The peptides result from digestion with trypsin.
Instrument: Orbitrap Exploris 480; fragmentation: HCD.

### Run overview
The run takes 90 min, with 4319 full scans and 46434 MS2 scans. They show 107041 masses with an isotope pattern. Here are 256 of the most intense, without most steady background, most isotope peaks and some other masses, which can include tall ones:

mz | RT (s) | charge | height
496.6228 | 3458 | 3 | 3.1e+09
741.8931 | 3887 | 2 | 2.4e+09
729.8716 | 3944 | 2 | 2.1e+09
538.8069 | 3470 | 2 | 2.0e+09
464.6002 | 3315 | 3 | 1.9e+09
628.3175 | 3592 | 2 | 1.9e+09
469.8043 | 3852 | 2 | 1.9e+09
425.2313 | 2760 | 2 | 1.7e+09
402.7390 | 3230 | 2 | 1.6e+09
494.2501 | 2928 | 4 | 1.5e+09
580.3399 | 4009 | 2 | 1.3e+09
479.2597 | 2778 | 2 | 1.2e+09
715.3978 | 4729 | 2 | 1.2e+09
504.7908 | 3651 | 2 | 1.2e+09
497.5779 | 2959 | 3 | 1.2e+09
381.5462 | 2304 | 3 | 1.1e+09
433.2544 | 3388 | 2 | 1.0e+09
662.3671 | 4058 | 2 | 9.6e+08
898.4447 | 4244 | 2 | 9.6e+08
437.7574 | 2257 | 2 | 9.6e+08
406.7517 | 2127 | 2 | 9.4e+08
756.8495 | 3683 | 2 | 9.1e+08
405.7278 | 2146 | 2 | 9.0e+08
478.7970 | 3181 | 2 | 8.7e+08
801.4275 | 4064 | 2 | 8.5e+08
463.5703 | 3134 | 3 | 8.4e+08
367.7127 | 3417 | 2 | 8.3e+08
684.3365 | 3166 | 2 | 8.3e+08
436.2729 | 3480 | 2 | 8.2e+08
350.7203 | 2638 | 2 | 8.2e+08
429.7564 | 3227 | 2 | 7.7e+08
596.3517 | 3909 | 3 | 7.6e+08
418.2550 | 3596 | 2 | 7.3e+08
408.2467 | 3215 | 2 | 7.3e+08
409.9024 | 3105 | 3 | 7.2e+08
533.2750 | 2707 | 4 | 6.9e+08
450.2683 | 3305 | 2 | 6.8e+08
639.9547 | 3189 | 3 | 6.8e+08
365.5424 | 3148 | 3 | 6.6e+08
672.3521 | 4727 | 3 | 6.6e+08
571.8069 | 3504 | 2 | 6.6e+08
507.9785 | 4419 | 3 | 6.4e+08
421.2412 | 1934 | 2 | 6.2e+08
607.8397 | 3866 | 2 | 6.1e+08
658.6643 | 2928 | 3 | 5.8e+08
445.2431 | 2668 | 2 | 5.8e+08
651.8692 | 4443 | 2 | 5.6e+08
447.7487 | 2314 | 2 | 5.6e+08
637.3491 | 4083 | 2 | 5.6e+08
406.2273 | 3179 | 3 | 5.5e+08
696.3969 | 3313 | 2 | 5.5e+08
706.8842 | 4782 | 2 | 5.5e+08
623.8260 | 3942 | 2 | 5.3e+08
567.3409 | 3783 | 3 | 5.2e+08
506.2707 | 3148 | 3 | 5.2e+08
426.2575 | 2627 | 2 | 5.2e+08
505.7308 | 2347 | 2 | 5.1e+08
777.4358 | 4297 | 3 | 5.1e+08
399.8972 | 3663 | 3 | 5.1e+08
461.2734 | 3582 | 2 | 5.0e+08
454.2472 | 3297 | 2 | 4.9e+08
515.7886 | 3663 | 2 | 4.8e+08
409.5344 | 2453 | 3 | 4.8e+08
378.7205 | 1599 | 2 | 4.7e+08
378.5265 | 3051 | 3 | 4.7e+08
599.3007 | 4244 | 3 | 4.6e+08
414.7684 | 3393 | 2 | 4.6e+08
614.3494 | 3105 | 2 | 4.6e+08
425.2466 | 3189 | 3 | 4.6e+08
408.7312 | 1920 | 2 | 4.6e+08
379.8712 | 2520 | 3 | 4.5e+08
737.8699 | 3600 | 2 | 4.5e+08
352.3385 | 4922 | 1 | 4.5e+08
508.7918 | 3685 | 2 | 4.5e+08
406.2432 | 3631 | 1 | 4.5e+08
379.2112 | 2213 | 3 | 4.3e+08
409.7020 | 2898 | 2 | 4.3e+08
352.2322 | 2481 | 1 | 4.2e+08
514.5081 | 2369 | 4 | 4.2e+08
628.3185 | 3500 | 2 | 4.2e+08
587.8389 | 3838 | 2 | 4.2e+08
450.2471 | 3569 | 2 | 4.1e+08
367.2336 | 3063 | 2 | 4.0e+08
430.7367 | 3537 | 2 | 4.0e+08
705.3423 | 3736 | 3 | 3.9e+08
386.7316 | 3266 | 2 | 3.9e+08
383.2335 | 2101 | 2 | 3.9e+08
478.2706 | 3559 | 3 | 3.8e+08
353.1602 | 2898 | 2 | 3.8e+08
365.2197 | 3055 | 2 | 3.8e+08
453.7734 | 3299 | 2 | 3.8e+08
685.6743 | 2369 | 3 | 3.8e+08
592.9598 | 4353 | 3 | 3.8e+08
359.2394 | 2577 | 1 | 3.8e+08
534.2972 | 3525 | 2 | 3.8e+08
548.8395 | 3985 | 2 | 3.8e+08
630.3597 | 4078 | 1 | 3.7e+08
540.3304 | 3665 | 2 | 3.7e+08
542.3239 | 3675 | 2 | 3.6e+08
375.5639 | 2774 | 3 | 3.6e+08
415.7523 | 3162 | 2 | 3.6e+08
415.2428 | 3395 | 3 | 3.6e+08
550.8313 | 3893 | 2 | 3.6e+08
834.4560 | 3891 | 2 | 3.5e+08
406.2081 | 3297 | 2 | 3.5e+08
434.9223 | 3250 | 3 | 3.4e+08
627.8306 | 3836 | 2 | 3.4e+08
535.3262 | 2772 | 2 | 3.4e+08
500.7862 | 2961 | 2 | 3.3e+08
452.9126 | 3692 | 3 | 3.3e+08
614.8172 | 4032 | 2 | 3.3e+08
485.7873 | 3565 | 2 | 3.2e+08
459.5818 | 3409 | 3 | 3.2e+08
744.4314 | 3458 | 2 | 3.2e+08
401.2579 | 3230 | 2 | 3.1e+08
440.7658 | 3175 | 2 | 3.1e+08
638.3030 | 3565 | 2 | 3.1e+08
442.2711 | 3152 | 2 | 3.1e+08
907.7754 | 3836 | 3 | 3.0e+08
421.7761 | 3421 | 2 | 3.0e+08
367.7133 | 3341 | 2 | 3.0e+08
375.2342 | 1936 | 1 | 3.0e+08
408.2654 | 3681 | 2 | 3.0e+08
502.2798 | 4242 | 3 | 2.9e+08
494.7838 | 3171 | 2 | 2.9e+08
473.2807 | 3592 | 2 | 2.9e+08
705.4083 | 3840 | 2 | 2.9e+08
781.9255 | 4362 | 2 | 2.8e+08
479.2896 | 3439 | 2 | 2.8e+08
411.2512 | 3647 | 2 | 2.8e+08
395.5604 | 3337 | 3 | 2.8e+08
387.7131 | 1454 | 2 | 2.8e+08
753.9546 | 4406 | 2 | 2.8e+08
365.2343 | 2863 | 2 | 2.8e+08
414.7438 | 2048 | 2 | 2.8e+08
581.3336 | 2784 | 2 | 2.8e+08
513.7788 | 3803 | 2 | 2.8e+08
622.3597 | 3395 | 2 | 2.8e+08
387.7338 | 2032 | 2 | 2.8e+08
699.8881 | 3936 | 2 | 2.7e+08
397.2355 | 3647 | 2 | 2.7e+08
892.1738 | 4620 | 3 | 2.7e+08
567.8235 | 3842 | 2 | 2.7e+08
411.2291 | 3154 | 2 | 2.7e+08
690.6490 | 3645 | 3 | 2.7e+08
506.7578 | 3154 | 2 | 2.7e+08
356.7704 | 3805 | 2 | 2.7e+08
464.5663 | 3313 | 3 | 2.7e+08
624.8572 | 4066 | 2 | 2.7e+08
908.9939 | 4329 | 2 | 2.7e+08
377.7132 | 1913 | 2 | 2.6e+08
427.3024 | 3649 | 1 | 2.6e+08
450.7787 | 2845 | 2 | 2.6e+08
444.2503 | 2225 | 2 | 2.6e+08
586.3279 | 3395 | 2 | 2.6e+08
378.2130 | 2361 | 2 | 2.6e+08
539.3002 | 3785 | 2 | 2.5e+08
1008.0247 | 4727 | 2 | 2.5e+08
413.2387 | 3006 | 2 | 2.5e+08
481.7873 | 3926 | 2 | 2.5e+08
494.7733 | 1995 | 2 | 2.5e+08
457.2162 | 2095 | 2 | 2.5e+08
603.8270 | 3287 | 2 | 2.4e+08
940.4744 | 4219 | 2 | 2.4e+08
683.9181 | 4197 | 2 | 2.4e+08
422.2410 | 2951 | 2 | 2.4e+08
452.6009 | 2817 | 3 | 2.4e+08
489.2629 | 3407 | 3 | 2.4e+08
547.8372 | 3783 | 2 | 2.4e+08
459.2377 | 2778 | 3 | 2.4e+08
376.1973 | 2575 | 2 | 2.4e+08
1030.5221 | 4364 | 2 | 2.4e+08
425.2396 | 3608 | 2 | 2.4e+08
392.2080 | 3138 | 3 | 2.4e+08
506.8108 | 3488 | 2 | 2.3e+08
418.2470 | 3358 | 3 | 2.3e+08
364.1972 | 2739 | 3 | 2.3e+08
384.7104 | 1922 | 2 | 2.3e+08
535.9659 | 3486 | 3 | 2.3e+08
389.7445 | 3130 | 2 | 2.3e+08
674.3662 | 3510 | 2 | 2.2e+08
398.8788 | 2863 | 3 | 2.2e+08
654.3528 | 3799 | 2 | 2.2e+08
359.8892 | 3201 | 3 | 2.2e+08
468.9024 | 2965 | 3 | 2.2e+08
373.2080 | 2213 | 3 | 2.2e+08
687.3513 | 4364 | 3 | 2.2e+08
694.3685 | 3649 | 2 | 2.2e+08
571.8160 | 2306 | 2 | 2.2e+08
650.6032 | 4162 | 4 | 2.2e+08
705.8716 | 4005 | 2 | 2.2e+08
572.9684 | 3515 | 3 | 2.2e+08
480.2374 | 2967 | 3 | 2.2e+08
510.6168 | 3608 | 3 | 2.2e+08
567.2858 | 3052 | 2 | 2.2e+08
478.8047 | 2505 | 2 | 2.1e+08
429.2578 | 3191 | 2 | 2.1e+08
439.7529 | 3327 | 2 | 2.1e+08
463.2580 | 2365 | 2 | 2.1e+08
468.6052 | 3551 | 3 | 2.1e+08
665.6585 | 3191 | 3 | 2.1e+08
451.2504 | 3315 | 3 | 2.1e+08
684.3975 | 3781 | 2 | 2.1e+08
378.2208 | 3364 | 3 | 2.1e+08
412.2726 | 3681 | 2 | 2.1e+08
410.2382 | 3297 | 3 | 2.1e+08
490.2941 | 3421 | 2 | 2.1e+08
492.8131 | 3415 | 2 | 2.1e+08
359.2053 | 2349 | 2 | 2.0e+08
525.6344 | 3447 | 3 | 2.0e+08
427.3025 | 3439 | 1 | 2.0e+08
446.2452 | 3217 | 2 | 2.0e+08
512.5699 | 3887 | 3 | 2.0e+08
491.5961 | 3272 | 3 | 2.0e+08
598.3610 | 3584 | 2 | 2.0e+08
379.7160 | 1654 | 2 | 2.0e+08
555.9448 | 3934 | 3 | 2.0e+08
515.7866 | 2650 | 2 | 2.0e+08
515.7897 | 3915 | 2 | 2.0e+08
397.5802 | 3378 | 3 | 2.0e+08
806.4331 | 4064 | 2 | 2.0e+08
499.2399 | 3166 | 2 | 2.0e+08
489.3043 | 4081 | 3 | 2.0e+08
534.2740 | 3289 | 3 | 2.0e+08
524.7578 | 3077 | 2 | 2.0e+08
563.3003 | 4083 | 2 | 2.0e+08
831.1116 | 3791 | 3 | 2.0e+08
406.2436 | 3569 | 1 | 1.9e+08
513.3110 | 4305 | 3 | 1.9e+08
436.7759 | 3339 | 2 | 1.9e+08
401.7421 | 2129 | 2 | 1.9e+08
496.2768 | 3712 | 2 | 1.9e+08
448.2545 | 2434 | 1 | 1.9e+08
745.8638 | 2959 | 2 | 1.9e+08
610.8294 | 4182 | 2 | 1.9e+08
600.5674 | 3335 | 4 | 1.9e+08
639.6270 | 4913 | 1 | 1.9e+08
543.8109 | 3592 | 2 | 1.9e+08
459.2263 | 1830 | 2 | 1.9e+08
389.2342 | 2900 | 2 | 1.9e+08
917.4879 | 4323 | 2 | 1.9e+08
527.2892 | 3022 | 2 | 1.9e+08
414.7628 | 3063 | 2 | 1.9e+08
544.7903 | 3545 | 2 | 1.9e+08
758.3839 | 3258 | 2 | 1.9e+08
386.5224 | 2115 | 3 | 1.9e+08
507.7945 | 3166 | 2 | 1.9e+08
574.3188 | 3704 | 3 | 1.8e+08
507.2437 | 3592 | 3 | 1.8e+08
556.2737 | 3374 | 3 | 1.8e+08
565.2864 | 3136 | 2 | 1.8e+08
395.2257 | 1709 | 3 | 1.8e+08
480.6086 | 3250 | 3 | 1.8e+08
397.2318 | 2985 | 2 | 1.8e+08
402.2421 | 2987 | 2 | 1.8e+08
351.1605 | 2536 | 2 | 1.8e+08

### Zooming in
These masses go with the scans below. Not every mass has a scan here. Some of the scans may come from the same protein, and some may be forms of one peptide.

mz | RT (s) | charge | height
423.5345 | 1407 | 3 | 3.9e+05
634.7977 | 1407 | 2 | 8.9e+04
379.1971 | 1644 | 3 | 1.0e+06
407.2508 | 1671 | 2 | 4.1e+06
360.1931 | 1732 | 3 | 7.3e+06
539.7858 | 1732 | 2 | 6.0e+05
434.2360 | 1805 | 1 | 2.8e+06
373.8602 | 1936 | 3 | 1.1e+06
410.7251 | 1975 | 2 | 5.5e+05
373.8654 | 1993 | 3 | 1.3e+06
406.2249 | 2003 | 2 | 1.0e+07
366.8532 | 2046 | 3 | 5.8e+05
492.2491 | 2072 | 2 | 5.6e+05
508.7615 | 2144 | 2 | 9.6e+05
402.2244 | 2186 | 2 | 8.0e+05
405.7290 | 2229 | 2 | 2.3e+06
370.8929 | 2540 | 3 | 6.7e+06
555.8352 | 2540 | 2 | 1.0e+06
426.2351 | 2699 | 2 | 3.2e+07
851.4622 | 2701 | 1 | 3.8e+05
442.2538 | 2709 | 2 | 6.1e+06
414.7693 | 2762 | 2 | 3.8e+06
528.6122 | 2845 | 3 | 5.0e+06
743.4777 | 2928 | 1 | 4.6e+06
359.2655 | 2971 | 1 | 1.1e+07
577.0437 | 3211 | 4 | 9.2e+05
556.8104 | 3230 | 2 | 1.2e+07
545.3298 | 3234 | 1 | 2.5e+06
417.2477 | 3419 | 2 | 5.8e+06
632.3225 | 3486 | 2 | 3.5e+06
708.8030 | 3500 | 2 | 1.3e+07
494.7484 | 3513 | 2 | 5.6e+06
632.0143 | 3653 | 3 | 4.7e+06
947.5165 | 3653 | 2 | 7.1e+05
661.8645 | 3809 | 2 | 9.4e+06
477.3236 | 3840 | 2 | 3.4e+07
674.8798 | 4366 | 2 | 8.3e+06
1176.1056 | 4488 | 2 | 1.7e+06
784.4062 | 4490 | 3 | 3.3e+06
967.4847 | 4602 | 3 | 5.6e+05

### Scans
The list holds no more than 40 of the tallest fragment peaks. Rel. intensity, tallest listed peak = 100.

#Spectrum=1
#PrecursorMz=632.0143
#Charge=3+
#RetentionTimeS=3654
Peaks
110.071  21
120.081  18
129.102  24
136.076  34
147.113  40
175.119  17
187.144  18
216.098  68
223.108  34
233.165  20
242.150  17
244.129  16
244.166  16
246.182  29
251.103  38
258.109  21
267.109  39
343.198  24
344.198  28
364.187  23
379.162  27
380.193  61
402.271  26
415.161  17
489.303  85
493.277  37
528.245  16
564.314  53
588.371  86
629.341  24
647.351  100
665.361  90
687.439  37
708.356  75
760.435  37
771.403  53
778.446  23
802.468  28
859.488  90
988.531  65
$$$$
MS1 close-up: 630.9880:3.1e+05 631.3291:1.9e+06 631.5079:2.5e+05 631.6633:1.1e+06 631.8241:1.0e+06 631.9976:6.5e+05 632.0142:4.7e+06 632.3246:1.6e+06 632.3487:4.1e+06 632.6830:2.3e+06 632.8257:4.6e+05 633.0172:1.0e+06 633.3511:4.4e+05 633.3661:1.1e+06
What it could be:
#1 EHLLATLQEGDVVSGVVK (prob. 0.98)
Peak annotations: 147.11 is y1, 246.18 is y2, 402.27 is y4, 489.30 is y5, 588.37 is y6, 687.44 is y7, 802.47 is y8, 859.49 is y9, 988.53 is y10, 267.11 is b2, 380.19 is b3, 493.28 is b4, 564.31 is b5, 665.36 is b6, 778.45 is b7, 129.10 is y1-H2O, 647.35 is b6-H2O, 760.44 is b7-H2O, 242.15 is LQ internal, 244.13 is VSG internal, 258.11 is QE internal, 343.20 is TLQ internal, 110.07 is immonium H

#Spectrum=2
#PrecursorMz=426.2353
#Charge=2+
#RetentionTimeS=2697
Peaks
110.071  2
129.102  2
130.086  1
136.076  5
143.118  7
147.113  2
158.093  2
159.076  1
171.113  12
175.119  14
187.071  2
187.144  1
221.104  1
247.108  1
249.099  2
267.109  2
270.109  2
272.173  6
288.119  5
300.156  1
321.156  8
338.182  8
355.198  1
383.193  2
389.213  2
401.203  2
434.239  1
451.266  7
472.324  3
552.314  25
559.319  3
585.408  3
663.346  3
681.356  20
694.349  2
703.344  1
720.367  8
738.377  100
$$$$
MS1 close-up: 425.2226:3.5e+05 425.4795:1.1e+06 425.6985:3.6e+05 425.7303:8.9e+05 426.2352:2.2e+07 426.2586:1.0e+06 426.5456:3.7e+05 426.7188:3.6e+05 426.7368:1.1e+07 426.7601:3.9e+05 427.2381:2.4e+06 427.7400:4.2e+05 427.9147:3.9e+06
What it could be:
#1 IGETIYR (prob. 0.99)
Peak annotations: 175.12 is y1, 338.18 is y2, 451.27 is y3, 552.31 is y4, 681.36 is y5, 738.38 is y6, 171.11 is b2, 300.16 is b3, 401.20 is b4, 158.09 is y1-NH3, 321.16 is y2-NH3, 434.24 is y3-NH3, 663.35 is y5-H2O, 720.37 is y6-H2O, 383.19 is b4-H2O, 143.12 is a2, 159.08 is GE-CO internal, 187.07 is GE internal, 270.11 is GET-H2O internal, 288.12 is GET internal, 136.08 is immonium Y

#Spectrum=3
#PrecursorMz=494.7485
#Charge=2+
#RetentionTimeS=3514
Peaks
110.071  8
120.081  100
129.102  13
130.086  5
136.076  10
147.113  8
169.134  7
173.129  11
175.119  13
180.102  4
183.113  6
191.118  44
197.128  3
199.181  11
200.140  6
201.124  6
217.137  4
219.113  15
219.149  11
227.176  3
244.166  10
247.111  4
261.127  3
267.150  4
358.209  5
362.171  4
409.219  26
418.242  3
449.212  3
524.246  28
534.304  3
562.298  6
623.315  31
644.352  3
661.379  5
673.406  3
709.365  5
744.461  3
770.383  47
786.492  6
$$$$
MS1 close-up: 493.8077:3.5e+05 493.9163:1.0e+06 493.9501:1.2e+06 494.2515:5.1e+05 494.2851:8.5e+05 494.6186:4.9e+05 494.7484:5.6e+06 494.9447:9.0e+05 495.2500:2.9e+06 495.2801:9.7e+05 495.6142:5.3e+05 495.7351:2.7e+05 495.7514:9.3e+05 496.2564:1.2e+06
What it could be:
#1 AFFVDYAR (prob. 0.99)
Peak annotations: 175.12 is y1, 409.22 is y3, 524.25 is y4, 623.32 is y5, 770.38 is y6, 219.11 is b2, 191.12 is a2, 362.17 is FVD internal, 120.08 is immonium F, 136.08 is immonium Y

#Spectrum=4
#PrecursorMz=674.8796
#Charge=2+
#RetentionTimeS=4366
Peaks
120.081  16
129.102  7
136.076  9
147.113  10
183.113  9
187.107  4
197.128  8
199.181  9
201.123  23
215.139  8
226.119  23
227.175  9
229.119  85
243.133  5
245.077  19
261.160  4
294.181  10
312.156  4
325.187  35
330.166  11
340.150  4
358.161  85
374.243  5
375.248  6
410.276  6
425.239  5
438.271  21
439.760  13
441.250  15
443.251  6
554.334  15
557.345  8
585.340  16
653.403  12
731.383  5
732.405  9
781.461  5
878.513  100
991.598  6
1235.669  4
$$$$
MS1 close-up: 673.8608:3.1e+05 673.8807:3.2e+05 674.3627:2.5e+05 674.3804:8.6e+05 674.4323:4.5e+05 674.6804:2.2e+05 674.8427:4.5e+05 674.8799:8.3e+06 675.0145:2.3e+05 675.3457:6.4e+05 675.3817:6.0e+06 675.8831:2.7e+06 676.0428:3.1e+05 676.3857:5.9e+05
What it could be:
#1 LDEIPQVLFFK (prob. 0.99)
Peak annotations: 147.11 is y1, 294.18 is y2, 441.25 is y3, 554.33 is y4, 653.40 is y5, 781.46 is y6, 878.51 is y7, 439.76 is y7^2, 991.60 is y8, 1235.67 is y10, 229.12 is b2, 358.16 is b3, 129.10 is y1-H2O, 340.15 is b3-H2O, 201.12 is a2, 330.17 is a3, 215.14 is EI-CO internal, 226.12 is PQ internal, 243.13 is EI internal, 245.08 is DE internal, 261.16 is LF internal, 325.19 is PQV internal, 438.27 is IPQV internal, 585.34 is PQVLF internal, 732.41 is PQVLFF internal, 120.08 is immonium F

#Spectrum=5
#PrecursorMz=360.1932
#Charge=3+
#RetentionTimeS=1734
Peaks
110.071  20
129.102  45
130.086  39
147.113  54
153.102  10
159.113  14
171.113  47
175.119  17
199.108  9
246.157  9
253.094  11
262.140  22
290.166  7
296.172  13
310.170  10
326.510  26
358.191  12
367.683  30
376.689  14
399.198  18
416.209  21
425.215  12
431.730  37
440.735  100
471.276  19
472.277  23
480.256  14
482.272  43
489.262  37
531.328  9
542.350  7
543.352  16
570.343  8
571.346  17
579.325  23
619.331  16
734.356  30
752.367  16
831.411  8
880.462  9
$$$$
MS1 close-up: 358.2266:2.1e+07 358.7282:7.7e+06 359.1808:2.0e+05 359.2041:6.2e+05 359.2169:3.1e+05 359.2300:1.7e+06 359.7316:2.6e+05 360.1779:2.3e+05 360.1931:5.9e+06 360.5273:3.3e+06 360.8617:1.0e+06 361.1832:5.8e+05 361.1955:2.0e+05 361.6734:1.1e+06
What it could be:
#1 TPPRIDHDK (prob. 0.99)
Peak annotations: 147.11 is y1, 262.14 is y2, 399.20 is y3, 880.46 is y7, 440.74 is y7^2, 489.26 is y8^2, 326.51 is y8^3, 199.11 is b2, 129.10 is y1-H2O, 130.09 is y1-NH3, 431.73 is y7-H2O^2, 480.26 is y8-H2O^2, 171.11 is a2, 253.09 is DH internal, 482.27 is PRID internal, 579.33 is PPRID internal, 619.33 is PRIDH internal, 734.36 is PRIDHD internal, 110.07 is immonium H

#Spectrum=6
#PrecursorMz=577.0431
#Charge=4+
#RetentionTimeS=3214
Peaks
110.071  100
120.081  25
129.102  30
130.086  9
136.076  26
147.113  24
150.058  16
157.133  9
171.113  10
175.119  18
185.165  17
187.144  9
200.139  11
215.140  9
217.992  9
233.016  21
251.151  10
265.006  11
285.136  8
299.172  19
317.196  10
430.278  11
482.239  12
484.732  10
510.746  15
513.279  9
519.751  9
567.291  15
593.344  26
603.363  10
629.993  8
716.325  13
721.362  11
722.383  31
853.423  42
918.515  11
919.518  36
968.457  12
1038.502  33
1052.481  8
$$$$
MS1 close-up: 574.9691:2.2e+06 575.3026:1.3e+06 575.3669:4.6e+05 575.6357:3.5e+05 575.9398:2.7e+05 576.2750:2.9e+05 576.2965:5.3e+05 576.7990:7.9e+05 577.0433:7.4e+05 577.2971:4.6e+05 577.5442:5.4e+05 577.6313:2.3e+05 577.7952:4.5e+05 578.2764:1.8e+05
What it could be:
#1 GRPATHTETSILFHTQHLGAM (prob. 0.40)
Peak annotations: 150.06 is y1, 721.36 is b7, 1038.50 is b10, 519.75 is b10^2, 510.75 is b10-H2O^2, 567.29 is b11-H2O^2, 110.07 is immonium H, 120.08 is immonium F

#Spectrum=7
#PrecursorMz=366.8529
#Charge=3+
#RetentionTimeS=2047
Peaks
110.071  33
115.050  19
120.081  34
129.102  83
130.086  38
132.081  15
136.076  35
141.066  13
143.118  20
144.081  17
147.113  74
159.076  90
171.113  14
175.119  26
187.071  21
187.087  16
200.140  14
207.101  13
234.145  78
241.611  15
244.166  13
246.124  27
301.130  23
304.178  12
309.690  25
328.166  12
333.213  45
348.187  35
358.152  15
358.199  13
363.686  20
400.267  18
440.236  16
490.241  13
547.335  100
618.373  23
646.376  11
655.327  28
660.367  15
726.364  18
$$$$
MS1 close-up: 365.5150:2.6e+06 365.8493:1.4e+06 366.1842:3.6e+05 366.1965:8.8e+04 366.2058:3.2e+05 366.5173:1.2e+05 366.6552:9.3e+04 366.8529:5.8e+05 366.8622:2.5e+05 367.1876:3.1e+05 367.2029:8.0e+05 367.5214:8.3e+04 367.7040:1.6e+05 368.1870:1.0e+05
What it could be:
#1 SWVASQHQR (prob. 0.98)
Peak annotations: 175.12 is y1, 440.24 is y3, 655.33 is y5, 328.17 is y5^2, 726.36 is y6, 363.69 is y6^2, 246.12 is a2, 110.07 is immonium H

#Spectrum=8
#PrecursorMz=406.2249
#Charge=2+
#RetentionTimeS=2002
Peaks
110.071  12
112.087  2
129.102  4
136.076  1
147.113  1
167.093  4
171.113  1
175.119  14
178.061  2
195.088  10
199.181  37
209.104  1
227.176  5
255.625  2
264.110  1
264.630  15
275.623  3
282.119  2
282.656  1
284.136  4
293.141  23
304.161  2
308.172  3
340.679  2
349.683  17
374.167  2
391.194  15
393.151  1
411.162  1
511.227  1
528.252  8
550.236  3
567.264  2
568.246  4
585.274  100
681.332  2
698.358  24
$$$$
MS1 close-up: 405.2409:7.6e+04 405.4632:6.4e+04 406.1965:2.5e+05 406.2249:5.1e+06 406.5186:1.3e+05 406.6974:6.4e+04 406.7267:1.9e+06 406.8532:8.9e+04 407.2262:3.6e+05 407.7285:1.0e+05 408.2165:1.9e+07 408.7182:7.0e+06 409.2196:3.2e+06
What it could be:
#1 IIGHSER (prob. 0.50)
#2 ILGHSER (prob. 0.50)
Peak annotations for the first candidate: 175.12 is y1, 304.16 is y2, 391.19 is y3, 528.25 is y4, 264.63 is y4^2, 585.27 is y5, 293.14 is y5^2, 698.36 is y6, 349.68 is y6^2, 227.18 is b2, 374.17 is y3-NH3, 511.23 is y4-NH3, 255.63 is y4-H2O^2, 567.26 is y5-H2O, 568.25 is y5-NH3, 284.14 is y5-H2O^2, 681.33 is y6-NH3, 340.68 is y6-H2O^2, 199.18 is a2, 167.09 is GH-CO internal, 171.11 is IG internal, 195.09 is GH internal, 264.11 is GHS-H2O internal, 282.12 is GHS internal, 308.17 is IGH internal, 411.16 is GHSE internal, 110.07 is immonium H, 112.09 is immonium R-NH3

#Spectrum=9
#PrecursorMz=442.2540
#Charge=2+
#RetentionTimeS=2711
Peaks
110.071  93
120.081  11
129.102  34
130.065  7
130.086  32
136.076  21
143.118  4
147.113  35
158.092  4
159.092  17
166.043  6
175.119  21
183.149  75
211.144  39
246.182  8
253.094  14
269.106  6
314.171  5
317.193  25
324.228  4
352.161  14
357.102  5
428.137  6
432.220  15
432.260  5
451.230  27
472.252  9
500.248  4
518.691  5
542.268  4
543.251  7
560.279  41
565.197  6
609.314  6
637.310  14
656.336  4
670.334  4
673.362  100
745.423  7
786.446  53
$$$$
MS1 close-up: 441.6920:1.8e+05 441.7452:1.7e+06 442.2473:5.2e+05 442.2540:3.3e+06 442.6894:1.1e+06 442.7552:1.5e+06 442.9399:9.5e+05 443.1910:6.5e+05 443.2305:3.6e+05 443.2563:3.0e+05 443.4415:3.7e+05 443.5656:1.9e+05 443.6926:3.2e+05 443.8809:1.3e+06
What it could be:
#1 PLLQDAAR (prob. 0.99)
Peak annotations: 175.12 is y1, 317.19 is y3, 432.22 is y4, 560.28 is y5, 673.36 is y6, 786.45 is y7, 211.14 is b2, 324.23 is b3, 158.09 is y1-NH3, 542.27 is y5-H2O, 543.25 is y5-NH3, 656.34 is y6-NH3, 183.15 is a2

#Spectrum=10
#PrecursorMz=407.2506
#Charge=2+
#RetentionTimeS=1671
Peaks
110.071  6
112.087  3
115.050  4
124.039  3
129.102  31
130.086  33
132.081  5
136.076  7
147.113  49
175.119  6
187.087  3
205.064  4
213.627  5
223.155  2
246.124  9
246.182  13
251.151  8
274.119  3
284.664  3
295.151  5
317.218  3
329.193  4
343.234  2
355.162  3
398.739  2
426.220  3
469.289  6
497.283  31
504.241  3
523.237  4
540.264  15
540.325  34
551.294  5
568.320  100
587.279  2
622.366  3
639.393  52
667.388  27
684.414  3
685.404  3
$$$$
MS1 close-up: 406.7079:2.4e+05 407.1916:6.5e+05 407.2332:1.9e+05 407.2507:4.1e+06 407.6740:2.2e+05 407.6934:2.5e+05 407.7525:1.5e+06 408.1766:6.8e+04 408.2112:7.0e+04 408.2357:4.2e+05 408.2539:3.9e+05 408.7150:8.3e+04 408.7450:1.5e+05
What it could be: not identified

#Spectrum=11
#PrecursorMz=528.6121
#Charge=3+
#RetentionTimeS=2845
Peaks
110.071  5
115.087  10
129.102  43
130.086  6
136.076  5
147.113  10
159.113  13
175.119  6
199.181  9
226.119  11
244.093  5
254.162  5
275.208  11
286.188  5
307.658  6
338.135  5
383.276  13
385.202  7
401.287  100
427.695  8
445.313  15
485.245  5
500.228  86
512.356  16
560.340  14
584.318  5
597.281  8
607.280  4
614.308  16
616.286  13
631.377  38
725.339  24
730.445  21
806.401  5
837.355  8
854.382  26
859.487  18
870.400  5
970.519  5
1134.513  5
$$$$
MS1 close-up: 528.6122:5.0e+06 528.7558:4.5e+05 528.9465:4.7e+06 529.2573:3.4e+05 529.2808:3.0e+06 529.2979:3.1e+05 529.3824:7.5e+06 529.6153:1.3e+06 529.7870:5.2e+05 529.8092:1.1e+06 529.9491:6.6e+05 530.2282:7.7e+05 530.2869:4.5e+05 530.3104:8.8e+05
What it could be:
#1 RPMDPQEVADGLKK (prob. 0.99)
Peak annotations: 147.11 is y1, 275.21 is y2, 445.31 is y4, 560.34 is y5, 631.38 is y6, 730.45 is y7, 859.49 is y8, 254.16 is b2, 385.20 is b3, 500.23 is b4, 597.28 is b5, 725.34 is b6, 854.38 is b7, 427.70 is b7^2, 129.10 is y1-H2O, 130.09 is y1-NH3, 970.52 is y9-NH3, 837.36 is b7-NH3, 226.12 is PQ internal, 244.09 is ADG internal

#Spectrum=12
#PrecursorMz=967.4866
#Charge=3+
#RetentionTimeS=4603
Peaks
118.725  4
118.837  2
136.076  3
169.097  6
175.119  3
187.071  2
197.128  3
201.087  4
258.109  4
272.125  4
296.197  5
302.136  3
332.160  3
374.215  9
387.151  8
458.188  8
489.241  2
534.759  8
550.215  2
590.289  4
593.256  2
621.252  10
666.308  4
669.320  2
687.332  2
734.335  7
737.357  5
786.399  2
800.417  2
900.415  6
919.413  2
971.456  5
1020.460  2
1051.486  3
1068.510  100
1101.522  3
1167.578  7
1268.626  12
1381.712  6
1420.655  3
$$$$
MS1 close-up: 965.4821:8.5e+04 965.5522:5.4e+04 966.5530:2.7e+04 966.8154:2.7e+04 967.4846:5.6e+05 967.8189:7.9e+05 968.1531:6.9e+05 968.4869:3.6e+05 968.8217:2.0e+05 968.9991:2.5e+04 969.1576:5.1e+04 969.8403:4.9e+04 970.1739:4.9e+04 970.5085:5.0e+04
What it could be:
#1 ADAEAYLGQTVTEAVITVPAYFTDAQR (prob. 0.99)
Peak annotations: 175.12 is y1, 374.22 is y3, 489.24 is y4, 590.29 is y5, 737.36 is y6, 900.42 is y7, 971.46 is y8, 1068.51 is y9, 534.76 is y9^2, 1167.58 is y10, 1268.63 is y11, 1381.71 is y12, 187.07 is b2, 258.11 is b3, 387.15 is b4, 458.19 is b5, 621.25 is b6, 734.34 is b7, 919.41 is b9, 1020.46 is b10, 1420.66 is b14, 1051.49 is y9-NH3, 1101.52 is b11-H2O, 593.26 is a6, 169.10 is PA internal, 197.13 is VP internal, 201.09 is AE internal, 272.13 is AEA internal, 302.14 is TEA internal, 332.16 is PAY internal, 136.08 is immonium Y

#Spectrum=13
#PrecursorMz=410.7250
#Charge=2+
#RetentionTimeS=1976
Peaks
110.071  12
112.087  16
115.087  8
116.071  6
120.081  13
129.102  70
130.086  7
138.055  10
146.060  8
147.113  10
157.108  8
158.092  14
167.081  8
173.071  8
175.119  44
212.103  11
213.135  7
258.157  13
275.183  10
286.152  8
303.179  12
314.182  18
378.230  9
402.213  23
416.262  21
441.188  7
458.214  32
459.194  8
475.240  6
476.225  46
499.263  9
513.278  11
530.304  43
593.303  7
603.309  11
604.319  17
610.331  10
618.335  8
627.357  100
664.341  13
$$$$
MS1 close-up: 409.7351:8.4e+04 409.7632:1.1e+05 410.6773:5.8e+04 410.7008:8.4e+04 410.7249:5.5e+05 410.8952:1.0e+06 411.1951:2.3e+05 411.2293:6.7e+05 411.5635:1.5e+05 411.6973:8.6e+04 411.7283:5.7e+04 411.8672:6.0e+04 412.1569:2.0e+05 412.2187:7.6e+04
What it could be:
#1 RDFGGIR (prob. 0.50)
Peak annotations: 175.12 is y1, 664.34 is y6, 476.23 is b4, 157.11 is y1-H2O, 158.09 is y1-NH3, 458.21 is b4-H2O, 459.19 is b4-NH3, 402.21 is parent-NH3^2, 112.09 is immonium R-NH3, 120.08 is immonium F

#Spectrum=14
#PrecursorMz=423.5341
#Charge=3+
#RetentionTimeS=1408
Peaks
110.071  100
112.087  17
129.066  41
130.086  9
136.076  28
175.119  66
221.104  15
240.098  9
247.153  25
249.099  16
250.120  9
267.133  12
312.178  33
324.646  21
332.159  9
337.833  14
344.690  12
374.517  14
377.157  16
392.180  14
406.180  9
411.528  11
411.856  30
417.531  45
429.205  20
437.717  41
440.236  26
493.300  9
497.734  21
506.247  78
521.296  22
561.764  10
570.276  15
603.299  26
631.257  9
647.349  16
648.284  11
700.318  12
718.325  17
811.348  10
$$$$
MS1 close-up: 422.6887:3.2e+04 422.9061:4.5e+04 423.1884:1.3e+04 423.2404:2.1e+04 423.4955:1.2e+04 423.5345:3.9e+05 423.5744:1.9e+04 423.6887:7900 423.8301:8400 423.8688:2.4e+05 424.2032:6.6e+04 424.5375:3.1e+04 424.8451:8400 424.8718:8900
What it could be:
#1 EQHRDYQHR (prob. 0.99)
Peak annotations: 175.12 is y1, 312.18 is y2, 440.24 is y3, 603.30 is y4, 718.33 is y5, 437.72 is y6^2, 506.25 is y7^2, 337.83 is y7^3, 570.28 is y8^2, 700.32 is y5-H2O, 429.21 is y6-NH3^2, 497.73 is y7-NH3^2, 561.76 is y8-NH3^2, 240.10 is b2-H2O, 377.16 is b3-H2O, 267.13 is b4-H2O^2, 648.28 is b5-H2O, 324.65 is b5-H2O^2, 811.35 is b6-H2O, 406.18 is b6-H2O^2, 417.53 is parent-H2O^3, 110.07 is immonium H, 112.09 is immonium R-NH3, 136.08 is immonium Y

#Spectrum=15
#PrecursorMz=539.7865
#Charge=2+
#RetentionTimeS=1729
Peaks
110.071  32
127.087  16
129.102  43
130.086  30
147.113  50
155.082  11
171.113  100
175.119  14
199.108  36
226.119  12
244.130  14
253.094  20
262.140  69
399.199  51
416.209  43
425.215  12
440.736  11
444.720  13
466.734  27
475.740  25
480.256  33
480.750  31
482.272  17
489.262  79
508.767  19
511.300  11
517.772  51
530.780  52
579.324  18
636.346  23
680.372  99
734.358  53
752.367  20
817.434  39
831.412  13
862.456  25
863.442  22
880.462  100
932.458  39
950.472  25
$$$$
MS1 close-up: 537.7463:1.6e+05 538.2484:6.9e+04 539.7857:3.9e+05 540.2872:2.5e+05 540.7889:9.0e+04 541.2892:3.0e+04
The same neutral mass as scan 5, in a different charge state and at about the same time. The peaks in common include that scan's b2, y1, y2, y3, y7, y7^2 and y8^2.
What it could be:
#1 TPPRIDHDK (prob. 0.99)
Peak annotations: 147.11 is y1, 262.14 is y2, 399.20 is y3, 880.46 is y7, 440.74 is y7^2, 489.26 is y8^2, 199.11 is b2, 680.37 is b6, 817.43 is b7, 932.46 is b8, 466.73 is b8^2, 129.10 is y1-H2O, 130.09 is y1-NH3, 244.13 is y2-H2O, 862.46 is y7-H2O, 863.44 is y7-NH3, 480.26 is y8-H2O^2, 480.75 is y8-NH3^2, 171.11 is a2, 530.78 is parent-H2O^2, 253.09 is DH internal, 482.27 is PRID internal, 579.32 is PPRID internal, 734.36 is PRIDHD internal, 110.07 is immonium H

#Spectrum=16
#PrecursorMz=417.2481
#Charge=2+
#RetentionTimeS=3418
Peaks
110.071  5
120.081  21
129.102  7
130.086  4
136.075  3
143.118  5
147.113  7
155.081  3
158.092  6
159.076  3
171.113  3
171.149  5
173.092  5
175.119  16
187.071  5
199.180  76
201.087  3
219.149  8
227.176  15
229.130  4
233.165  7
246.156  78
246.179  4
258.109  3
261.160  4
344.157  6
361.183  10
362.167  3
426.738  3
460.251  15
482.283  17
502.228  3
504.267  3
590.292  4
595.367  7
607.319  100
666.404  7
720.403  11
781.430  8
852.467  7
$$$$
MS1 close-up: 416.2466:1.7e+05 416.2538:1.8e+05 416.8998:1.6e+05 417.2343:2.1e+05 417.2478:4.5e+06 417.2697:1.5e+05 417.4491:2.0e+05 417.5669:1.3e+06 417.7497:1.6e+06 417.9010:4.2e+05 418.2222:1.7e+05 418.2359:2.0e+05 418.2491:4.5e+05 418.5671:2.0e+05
What it could be:
#1 LIFVDAR (prob. 0.99)
Peak annotations: 175.12 is y1, 246.16 is y2, 361.18 is y3, 460.25 is y4, 607.32 is y5, 720.40 is y6, 227.18 is b2, 158.09 is y1-NH3, 229.13 is y2-NH3, 344.16 is y3-NH3, 590.29 is y5-NH3, 199.18 is a2, 159.08 is DA-CO internal, 187.07 is DA internal, 233.17 is IF-CO internal, 261.16 is IF internal, 120.08 is immonium F

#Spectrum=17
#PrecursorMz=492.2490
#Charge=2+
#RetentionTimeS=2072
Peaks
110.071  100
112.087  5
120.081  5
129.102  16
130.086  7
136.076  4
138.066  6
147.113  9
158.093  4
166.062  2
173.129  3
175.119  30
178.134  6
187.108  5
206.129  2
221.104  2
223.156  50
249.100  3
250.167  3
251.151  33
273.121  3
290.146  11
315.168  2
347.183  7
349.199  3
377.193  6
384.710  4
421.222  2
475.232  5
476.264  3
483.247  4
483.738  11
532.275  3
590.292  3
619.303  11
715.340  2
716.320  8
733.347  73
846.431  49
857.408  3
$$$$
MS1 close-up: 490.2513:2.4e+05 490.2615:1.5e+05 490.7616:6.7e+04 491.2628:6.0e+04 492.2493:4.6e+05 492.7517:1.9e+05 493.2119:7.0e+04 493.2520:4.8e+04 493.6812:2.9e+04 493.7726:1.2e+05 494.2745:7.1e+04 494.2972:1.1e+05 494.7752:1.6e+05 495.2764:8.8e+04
What it could be:
#1 HLNSLEDR (prob. 0.99)
Peak annotations: 175.12 is y1, 290.15 is y2, 532.28 is y4, 619.30 is y5, 733.35 is y6, 846.43 is y7, 251.15 is b2, 158.09 is y1-NH3, 273.12 is y2-NH3, 715.34 is y6-H2O, 716.32 is y6-NH3, 347.18 is b3-H2O, 223.16 is a2, 483.25 is parent-H2O^2, 483.74 is parent-NH3^2, 315.17 is LNS internal, 110.07 is immonium H, 112.09 is immonium R-NH3

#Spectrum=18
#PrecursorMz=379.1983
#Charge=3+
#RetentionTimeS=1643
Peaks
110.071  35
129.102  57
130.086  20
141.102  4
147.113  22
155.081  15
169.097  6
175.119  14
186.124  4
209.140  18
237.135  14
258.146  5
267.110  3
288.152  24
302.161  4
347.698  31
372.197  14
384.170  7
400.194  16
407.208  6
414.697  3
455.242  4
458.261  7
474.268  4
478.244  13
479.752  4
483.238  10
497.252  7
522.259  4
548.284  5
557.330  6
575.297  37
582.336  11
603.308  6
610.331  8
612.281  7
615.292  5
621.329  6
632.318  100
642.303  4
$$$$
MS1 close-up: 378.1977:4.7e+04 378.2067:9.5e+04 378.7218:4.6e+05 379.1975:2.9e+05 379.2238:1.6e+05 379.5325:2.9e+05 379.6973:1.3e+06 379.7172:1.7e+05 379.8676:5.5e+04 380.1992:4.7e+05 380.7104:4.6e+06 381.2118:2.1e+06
What it could be:
#1 ILQM(ox)HANHR (prob. 0.45)
Peak annotations: 175.12 is y1, 497.25 is y4, 621.33 is b5-H2O, 110.07 is immonium H

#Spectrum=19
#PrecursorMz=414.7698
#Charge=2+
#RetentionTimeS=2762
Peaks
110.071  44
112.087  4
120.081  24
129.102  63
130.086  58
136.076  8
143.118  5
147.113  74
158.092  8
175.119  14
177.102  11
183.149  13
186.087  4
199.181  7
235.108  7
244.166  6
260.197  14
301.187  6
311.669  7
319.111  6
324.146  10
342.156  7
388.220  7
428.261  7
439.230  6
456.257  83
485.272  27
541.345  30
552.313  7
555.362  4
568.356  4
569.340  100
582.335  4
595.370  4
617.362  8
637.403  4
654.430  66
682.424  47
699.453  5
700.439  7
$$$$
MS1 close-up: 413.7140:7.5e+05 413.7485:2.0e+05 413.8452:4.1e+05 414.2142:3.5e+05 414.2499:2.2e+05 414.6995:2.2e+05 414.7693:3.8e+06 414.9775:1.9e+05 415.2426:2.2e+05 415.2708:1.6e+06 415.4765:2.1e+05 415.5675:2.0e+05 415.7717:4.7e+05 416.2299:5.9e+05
What it could be:
#1 RLGELLK (prob. 0.95)
Peak annotations: 147.11 is y1, 260.20 is y2, 456.26 is b4, 569.34 is b5, 682.42 is b6, 129.10 is y1-H2O, 130.09 is y1-NH3, 439.23 is b4-NH3, 552.31 is b5-NH3, 428.26 is a4, 541.35 is a5, 654.43 is a6, 112.09 is immonium R-NH3

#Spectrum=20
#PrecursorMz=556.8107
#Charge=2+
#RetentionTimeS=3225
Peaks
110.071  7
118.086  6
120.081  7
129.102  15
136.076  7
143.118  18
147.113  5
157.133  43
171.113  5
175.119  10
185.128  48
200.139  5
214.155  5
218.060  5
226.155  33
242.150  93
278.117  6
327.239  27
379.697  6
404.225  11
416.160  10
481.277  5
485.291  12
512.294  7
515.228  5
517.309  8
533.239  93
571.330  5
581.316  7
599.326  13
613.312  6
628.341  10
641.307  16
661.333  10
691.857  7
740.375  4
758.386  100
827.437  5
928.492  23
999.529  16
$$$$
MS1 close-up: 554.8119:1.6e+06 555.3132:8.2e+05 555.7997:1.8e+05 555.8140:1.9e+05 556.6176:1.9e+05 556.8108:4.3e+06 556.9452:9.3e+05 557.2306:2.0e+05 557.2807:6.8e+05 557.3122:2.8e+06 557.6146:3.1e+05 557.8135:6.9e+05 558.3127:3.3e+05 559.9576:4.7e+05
What it could be:
#1 IAGLPKPTGC(cam)V (prob. 0.99)
Peak annotations: 118.09 is y1, 278.12 is y2, 533.24 is y5, 661.33 is y6, 758.39 is y7, 379.70 is y7^2, 928.49 is y9, 999.53 is y10, 185.13 is b2, 242.15 is b3, 515.23 is y5-H2O, 740.38 is y7-H2O, 157.13 is a2, 214.16 is a3, 143.12 is GL-CO internal, 171.11 is GL internal, 218.06 is GC(cam) internal, 226.16 is PK internal, 416.16 is PTGC(cam) internal, 481.28 is PKPTG internal, 641.31 is PKPTGC(cam) internal

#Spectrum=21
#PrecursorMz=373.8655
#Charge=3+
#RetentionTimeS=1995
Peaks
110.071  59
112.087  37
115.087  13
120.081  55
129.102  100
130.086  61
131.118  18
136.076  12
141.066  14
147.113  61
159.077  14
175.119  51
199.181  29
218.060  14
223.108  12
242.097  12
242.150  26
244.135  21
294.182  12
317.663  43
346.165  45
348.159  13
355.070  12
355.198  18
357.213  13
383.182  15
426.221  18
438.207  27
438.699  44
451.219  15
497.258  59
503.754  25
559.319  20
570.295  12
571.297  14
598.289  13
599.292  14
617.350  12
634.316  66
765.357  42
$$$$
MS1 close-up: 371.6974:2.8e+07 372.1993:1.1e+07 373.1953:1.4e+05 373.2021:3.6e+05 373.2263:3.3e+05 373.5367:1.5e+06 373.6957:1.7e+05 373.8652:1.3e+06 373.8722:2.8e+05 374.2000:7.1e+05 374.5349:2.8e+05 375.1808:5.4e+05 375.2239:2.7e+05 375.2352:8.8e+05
What it could be:
#1 ILQMHANHR (prob. 0.99)
Peak annotations: 175.12 is y1, 426.22 is y3, 497.26 is y4, 634.32 is y5, 317.66 is y5^2, 765.36 is y6, 383.18 is y6^2, 503.75 is y8^2, 438.70 is y7-NH3^2, 199.18 is a2, 110.07 is immonium H, 112.09 is immonium R-NH3

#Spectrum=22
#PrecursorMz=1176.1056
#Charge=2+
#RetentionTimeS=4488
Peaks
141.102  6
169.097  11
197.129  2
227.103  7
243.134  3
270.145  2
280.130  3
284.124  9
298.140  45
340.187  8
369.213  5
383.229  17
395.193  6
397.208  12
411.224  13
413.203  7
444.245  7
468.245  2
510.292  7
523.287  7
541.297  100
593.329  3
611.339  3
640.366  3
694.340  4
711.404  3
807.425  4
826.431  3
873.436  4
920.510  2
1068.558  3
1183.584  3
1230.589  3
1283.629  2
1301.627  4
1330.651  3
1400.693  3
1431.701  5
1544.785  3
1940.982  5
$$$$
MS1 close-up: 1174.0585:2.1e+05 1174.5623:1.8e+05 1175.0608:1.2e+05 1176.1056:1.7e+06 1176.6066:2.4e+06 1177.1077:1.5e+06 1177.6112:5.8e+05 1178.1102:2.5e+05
What it could be:
#1 APEIPADIITFDLEDAVPPAEK (prob. 0.99)
Peak annotations: 444.25 is y4, 541.30 is y5, 640.37 is y6, 711.40 is y7, 826.43 is y8, 1068.56 is y10, 1183.58 is y11, 1330.65 is y12, 1431.70 is y13, 1544.79 is y14, 1940.98 is y18, 169.10 is b2, 298.14 is b3, 411.22 is b4, 694.34 is b7, 807.43 is b8, 920.51 is b9, 523.29 is y5-H2O, 280.13 is b3-H2O, 141.10 is a2, 270.15 is a3, 383.23 is a4, 197.13 is VP internal, 227.10 is PE internal, 243.13 is EI internal, 284.12 is PAD internal, 340.19 is PEI internal, 395.19 is PPAE internal, 397.21 is IPAD internal, 510.29 is PADII internal, 611.34 is PADIIT internal

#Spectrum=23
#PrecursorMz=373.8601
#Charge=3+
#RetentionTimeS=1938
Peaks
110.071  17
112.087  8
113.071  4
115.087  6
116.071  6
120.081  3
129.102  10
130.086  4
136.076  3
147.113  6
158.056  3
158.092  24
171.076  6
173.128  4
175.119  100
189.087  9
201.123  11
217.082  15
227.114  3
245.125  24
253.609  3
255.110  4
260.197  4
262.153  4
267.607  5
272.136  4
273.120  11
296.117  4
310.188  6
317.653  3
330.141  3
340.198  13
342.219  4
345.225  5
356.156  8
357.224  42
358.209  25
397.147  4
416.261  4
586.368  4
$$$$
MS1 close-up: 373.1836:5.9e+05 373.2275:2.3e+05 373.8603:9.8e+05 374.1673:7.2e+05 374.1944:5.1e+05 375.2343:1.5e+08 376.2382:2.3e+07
What it could be:
#1 HGSDHGLAVAR (prob. 0.99)
Peak annotations: 175.12 is y1, 345.23 is y3, 416.26 is y4, 586.37 is y6, 397.15 is b4, 267.61 is b5^2, 296.12 is b6^2, 158.09 is y1-NH3, 110.07 is immonium H, 112.09 is immonium R-NH3

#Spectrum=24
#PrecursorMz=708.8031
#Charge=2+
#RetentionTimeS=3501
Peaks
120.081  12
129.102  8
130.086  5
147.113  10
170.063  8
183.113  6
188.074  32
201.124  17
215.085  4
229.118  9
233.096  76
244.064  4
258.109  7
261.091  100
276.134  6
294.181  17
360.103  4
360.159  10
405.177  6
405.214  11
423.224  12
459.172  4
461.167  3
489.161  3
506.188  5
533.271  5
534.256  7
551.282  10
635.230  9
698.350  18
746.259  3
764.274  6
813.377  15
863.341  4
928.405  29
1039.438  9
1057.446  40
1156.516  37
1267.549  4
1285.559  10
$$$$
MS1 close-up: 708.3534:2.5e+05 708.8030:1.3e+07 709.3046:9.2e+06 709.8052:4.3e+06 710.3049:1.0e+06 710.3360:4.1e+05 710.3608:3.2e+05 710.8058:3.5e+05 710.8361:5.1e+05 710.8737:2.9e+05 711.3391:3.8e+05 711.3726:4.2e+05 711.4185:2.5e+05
What it could be:
#1 MEVEDDFQEFK (prob. 0.99)
Peak annotations: 147.11 is y1, 294.18 is y2, 423.22 is y3, 551.28 is y4, 698.35 is y5, 813.38 is y6, 928.41 is y7, 1057.45 is y8, 1156.52 is y9, 1285.56 is y10, 261.09 is b2, 360.16 is b3, 129.10 is y1-H2O, 130.09 is y1-NH3, 405.21 is y3-H2O, 533.27 is y4-H2O, 534.26 is y4-NH3, 1039.44 is y8-H2O, 1267.55 is y10-H2O, 233.10 is a2, 201.12 is EV-CO internal, 229.12 is EV internal, 258.11 is QE internal, 276.13 is FQ internal, 360.10 is EDD internal, 405.18 is FQE internal, 459.17 is VEDD internal, 506.19 is DDFQ internal, 120.08 is immonium F

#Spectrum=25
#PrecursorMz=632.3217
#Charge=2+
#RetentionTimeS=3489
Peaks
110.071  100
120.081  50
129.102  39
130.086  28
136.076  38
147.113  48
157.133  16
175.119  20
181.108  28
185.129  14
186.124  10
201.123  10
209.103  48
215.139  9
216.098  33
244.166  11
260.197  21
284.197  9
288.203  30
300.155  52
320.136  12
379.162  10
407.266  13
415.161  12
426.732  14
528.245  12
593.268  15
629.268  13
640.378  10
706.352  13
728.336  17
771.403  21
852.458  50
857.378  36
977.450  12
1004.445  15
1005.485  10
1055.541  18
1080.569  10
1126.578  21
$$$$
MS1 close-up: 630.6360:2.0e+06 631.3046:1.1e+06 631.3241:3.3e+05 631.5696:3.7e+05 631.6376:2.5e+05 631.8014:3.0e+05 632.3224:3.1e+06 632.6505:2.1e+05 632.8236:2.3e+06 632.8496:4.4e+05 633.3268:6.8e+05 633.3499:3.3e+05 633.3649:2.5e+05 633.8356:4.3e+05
What it could be:
#1 HAESFGVEFLK (prob. 0.99)
Peak annotations: 147.11 is y1, 260.20 is y2, 407.27 is y3, 1055.54 is y9, 1126.58 is y10, 209.10 is b2, 629.27 is b6, 728.34 is b7, 857.38 is b8, 1004.45 is b9, 129.10 is y1-H2O, 130.09 is y1-NH3, 320.14 is b3-H2O, 181.11 is a2, 110.07 is immonium H, 120.08 is immonium F

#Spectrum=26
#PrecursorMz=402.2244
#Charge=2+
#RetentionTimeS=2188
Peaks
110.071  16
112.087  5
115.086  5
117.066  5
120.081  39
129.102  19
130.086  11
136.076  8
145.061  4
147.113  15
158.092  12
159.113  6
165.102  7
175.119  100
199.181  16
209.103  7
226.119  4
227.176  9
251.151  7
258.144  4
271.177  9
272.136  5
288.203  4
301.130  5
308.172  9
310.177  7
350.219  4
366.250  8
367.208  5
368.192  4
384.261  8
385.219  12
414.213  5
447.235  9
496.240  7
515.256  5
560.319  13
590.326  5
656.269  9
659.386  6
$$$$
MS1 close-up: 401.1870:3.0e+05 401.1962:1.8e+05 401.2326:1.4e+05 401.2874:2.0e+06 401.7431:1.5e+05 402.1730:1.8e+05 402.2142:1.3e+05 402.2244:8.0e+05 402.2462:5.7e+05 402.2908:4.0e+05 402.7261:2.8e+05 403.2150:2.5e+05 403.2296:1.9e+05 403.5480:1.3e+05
What it could be:
#1 GSVLHYK (prob. 0.90)
Peak annotations: 147.11 is y1, 310.18 is y2, 447.24 is y3, 560.32 is y4, 659.39 is y5, 145.06 is b2, 129.10 is y1-H2O, 130.09 is y1-NH3, 226.12 is b3-H2O, 117.07 is a2, 350.22 is VLH internal, 414.21 is LHY internal, 110.07 is immonium H, 136.08 is immonium Y

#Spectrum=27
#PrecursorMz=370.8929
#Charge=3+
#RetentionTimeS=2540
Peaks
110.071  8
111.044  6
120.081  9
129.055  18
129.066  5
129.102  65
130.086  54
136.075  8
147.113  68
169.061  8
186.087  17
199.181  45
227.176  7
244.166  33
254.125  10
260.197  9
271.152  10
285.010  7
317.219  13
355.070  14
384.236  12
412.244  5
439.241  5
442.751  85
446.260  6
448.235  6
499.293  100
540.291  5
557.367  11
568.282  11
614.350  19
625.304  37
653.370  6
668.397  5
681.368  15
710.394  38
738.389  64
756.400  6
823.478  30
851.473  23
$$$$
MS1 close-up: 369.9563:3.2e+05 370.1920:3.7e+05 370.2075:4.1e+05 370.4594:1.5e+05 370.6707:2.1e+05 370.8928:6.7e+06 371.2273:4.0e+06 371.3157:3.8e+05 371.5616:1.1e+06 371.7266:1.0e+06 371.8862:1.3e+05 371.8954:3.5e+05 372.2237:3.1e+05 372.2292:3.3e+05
What it could be:
#1 LLNRPAEGLK (prob. 0.99)
Peak annotations: 147.11 is y1, 260.20 is y2, 317.22 is y3, 446.26 is y4, 614.35 is y6, 442.75 is y8^2, 499.29 is y9^2, 227.18 is b2, 851.47 is b8, 129.10 is y1-H2O, 130.09 is y1-NH3, 199.18 is a2, 823.48 is a8, 271.15 is NR internal, 384.24 is LNR internal, 439.24 is NRPA internal

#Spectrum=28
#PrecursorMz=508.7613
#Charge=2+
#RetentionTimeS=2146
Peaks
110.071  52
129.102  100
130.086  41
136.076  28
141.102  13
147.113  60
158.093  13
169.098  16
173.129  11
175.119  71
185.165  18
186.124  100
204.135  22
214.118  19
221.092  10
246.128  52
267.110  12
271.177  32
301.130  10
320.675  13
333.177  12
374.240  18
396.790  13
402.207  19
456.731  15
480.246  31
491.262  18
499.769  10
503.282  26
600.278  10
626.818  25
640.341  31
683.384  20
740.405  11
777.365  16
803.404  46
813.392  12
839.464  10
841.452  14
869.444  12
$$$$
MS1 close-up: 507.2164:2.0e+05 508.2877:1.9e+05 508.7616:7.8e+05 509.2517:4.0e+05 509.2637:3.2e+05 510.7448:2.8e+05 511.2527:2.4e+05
What it could be:
#1 NVYHEGLGK (prob. 0.99)
Peak annotations: 147.11 is y1, 204.14 is y2, 374.24 is y4, 503.28 is y5, 640.34 is y6, 320.68 is y6^2, 803.40 is y7, 402.21 is y7^2, 214.12 is b2, 813.39 is b7, 129.10 is y1-H2O, 130.09 is y1-NH3, 186.12 is a2, 267.11 is HE internal, 301.13 is YH internal, 110.07 is immonium H, 136.08 is immonium Y

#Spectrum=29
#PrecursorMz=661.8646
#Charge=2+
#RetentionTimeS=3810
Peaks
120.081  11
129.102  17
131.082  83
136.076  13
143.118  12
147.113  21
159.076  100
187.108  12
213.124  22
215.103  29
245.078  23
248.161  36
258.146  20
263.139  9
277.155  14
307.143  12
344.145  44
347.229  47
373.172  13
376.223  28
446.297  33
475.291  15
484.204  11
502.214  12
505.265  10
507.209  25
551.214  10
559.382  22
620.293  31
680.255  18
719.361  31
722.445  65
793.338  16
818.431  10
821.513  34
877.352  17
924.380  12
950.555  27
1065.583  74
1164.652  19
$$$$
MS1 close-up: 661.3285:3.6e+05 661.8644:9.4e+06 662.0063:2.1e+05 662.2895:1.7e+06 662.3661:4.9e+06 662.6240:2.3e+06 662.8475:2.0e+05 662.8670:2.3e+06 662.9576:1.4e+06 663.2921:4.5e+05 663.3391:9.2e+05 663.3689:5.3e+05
What it could be:
#1 SAVDEVYLVVTK (prob. 0.99)
Peak annotations: 147.11 is y1, 248.16 is y2, 347.23 is y3, 446.30 is y4, 559.38 is y5, 722.45 is y6, 821.51 is y7, 950.56 is y8, 1065.58 is y9, 1164.65 is y10, 159.08 is b2, 258.15 is b3, 373.17 is b4, 502.21 is b5, 129.10 is y1-H2O, 484.20 is b5-H2O, 131.08 is a2, 187.11 is VD-CO internal, 215.10 is VD internal, 245.08 is DE internal, 263.14 is VY internal, 277.16 is YL internal, 344.15 is VDE internal, 376.22 is VYL internal, 475.29 is VYLV internal, 505.27 is EVYL internal, 507.21 is DEVY internal, 136.08 is immonium Y

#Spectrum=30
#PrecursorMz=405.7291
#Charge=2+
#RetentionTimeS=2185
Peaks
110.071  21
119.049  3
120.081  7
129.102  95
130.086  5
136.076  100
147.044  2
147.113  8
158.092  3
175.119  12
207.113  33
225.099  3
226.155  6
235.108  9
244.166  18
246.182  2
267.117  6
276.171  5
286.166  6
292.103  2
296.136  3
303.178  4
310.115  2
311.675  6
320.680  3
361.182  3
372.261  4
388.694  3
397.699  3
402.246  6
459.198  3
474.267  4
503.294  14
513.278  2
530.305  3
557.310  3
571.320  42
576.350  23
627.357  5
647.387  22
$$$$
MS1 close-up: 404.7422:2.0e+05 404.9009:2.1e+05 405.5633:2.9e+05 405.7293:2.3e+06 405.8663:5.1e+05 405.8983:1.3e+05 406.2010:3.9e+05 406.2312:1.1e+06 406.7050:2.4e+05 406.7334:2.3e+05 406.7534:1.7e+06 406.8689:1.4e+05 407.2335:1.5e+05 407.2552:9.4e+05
What it could be:
#1 YAGFKPK (prob. 0.99)
Peak annotations: 147.11 is y1, 244.17 is y2, 372.26 is y3, 576.35 is y5, 647.39 is y6, 235.11 is b2, 129.10 is y1-H2O, 130.09 is y1-NH3, 226.16 is y2-H2O, 207.11 is a2, 276.17 is FK internal, 120.08 is immonium F, 136.08 is immonium Y

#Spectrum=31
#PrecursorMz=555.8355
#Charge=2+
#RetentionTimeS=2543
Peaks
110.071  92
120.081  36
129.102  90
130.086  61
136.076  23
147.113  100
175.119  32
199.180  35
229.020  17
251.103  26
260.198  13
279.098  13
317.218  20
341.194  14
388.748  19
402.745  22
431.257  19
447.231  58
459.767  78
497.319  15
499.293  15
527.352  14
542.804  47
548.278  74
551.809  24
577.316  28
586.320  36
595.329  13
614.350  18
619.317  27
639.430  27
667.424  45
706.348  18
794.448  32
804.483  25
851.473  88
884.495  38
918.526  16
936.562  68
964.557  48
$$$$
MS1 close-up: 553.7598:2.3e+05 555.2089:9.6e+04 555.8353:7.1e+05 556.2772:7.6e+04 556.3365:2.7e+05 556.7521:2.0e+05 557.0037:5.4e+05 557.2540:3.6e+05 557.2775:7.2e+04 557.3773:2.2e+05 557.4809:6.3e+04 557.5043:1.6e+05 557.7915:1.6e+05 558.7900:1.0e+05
Same neutral mass as scan 27, in a different charge state and at about the same time. The peaks in common include that scan's b8, y1, y2, y3, y6 and y9^2.
What it could be:
#1 LLNRPAEGLK (prob. 0.99)
Peak annotations: 147.11 is y1, 260.20 is y2, 317.22 is y3, 614.35 is y6, 884.50 is y8, 499.29 is y9^2, 497.32 is b4, 794.45 is b7, 851.47 is b8, 964.56 is b9, 129.10 is y1-H2O, 130.09 is y1-NH3, 199.18 is a2, 936.56 is a9

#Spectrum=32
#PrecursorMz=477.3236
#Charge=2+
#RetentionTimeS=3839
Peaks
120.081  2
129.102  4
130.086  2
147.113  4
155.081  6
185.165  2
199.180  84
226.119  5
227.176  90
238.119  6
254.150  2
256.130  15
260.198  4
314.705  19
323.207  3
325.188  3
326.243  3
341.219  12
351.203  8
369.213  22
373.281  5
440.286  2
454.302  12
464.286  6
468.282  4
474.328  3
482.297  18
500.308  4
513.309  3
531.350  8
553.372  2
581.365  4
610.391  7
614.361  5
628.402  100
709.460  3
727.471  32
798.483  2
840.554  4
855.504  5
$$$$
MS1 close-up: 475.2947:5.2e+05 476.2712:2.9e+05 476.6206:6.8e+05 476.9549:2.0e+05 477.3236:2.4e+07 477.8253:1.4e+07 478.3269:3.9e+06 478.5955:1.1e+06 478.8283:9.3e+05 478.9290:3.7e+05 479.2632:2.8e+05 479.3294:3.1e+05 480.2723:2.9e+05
What it could be:
#1 LLVPGTLLK (prob. 0.99)
Peak annotations: 147.11 is y1, 260.20 is y2, 373.28 is y3, 474.33 is y4, 531.35 is y5, 628.40 is y6, 314.71 is y6^2, 727.47 is y7, 840.55 is y8, 227.18 is b2, 326.24 is b3, 581.37 is b6, 129.10 is y1-H2O, 130.09 is y1-NH3, 610.39 is y6-H2O, 709.46 is y7-H2O, 199.18 is a2, 553.37 is a6, 155.08 is PG internal, 238.12 is PGT-H2O internal, 254.15 is VPG internal, 256.13 is PGT internal, 369.21 is PGTL internal, 482.30 is PGTLL internal

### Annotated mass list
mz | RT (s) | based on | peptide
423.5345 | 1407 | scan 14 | EQHRDYQHR
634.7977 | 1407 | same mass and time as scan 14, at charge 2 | EQHRDYQHR
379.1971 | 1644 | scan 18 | ILQM(ox)HANHR (only a guess)
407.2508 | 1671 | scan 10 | unknown
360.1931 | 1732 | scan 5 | TPPRIDHDK
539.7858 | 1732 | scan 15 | TPPRIDHDK
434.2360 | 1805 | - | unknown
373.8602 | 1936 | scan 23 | HGSDHGLAVAR
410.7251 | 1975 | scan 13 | RDFGGIR (uncertain)
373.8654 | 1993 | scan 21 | ILQMHANHR
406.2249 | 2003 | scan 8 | IIGHSER (I or L uncertain)
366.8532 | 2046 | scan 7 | SWVASQHQR
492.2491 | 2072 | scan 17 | HLNSLEDR
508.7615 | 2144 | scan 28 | NVYHEGLGK
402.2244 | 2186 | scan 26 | GSVLHYK
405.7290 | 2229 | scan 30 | YAGFKPK
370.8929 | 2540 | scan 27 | LLNRPAEGLK
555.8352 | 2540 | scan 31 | LLNRPAEGLK
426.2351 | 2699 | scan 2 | IGETIYR
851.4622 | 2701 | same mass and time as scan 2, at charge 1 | IGETIYR
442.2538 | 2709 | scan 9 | PLLQDAAR
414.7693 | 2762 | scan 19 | RLGELLK
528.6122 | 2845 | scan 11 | RPMDPQEVADGLKK
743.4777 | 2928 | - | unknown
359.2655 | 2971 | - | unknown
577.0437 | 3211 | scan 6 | GRPATHTETSILFHTQHLGAM (only a guess)
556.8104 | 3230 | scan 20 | IAGLPKPTGC(cam)V
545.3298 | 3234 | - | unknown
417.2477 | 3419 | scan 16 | LIFVDAR
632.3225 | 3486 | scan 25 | HAESFGVEFLK
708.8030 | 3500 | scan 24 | MEVEDDFQEFK
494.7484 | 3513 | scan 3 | AFFVDYAR
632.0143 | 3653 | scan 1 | EHLLATLQEGDVVSGVVK
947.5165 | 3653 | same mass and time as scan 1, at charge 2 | EHLLATLQEGDVVSGVVK
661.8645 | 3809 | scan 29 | SAVDEVYLVVTK
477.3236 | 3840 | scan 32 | LLVPGTLLK
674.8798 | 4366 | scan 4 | LDEIPQVLFFK
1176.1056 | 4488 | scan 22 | APEIPADIITFDLEDAVPPAEK
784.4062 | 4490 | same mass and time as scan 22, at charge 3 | APEIPADIITFDLEDAVPPAEK
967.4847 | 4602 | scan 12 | ADAEAYLGQTVTEAVITVPAYFTDAQR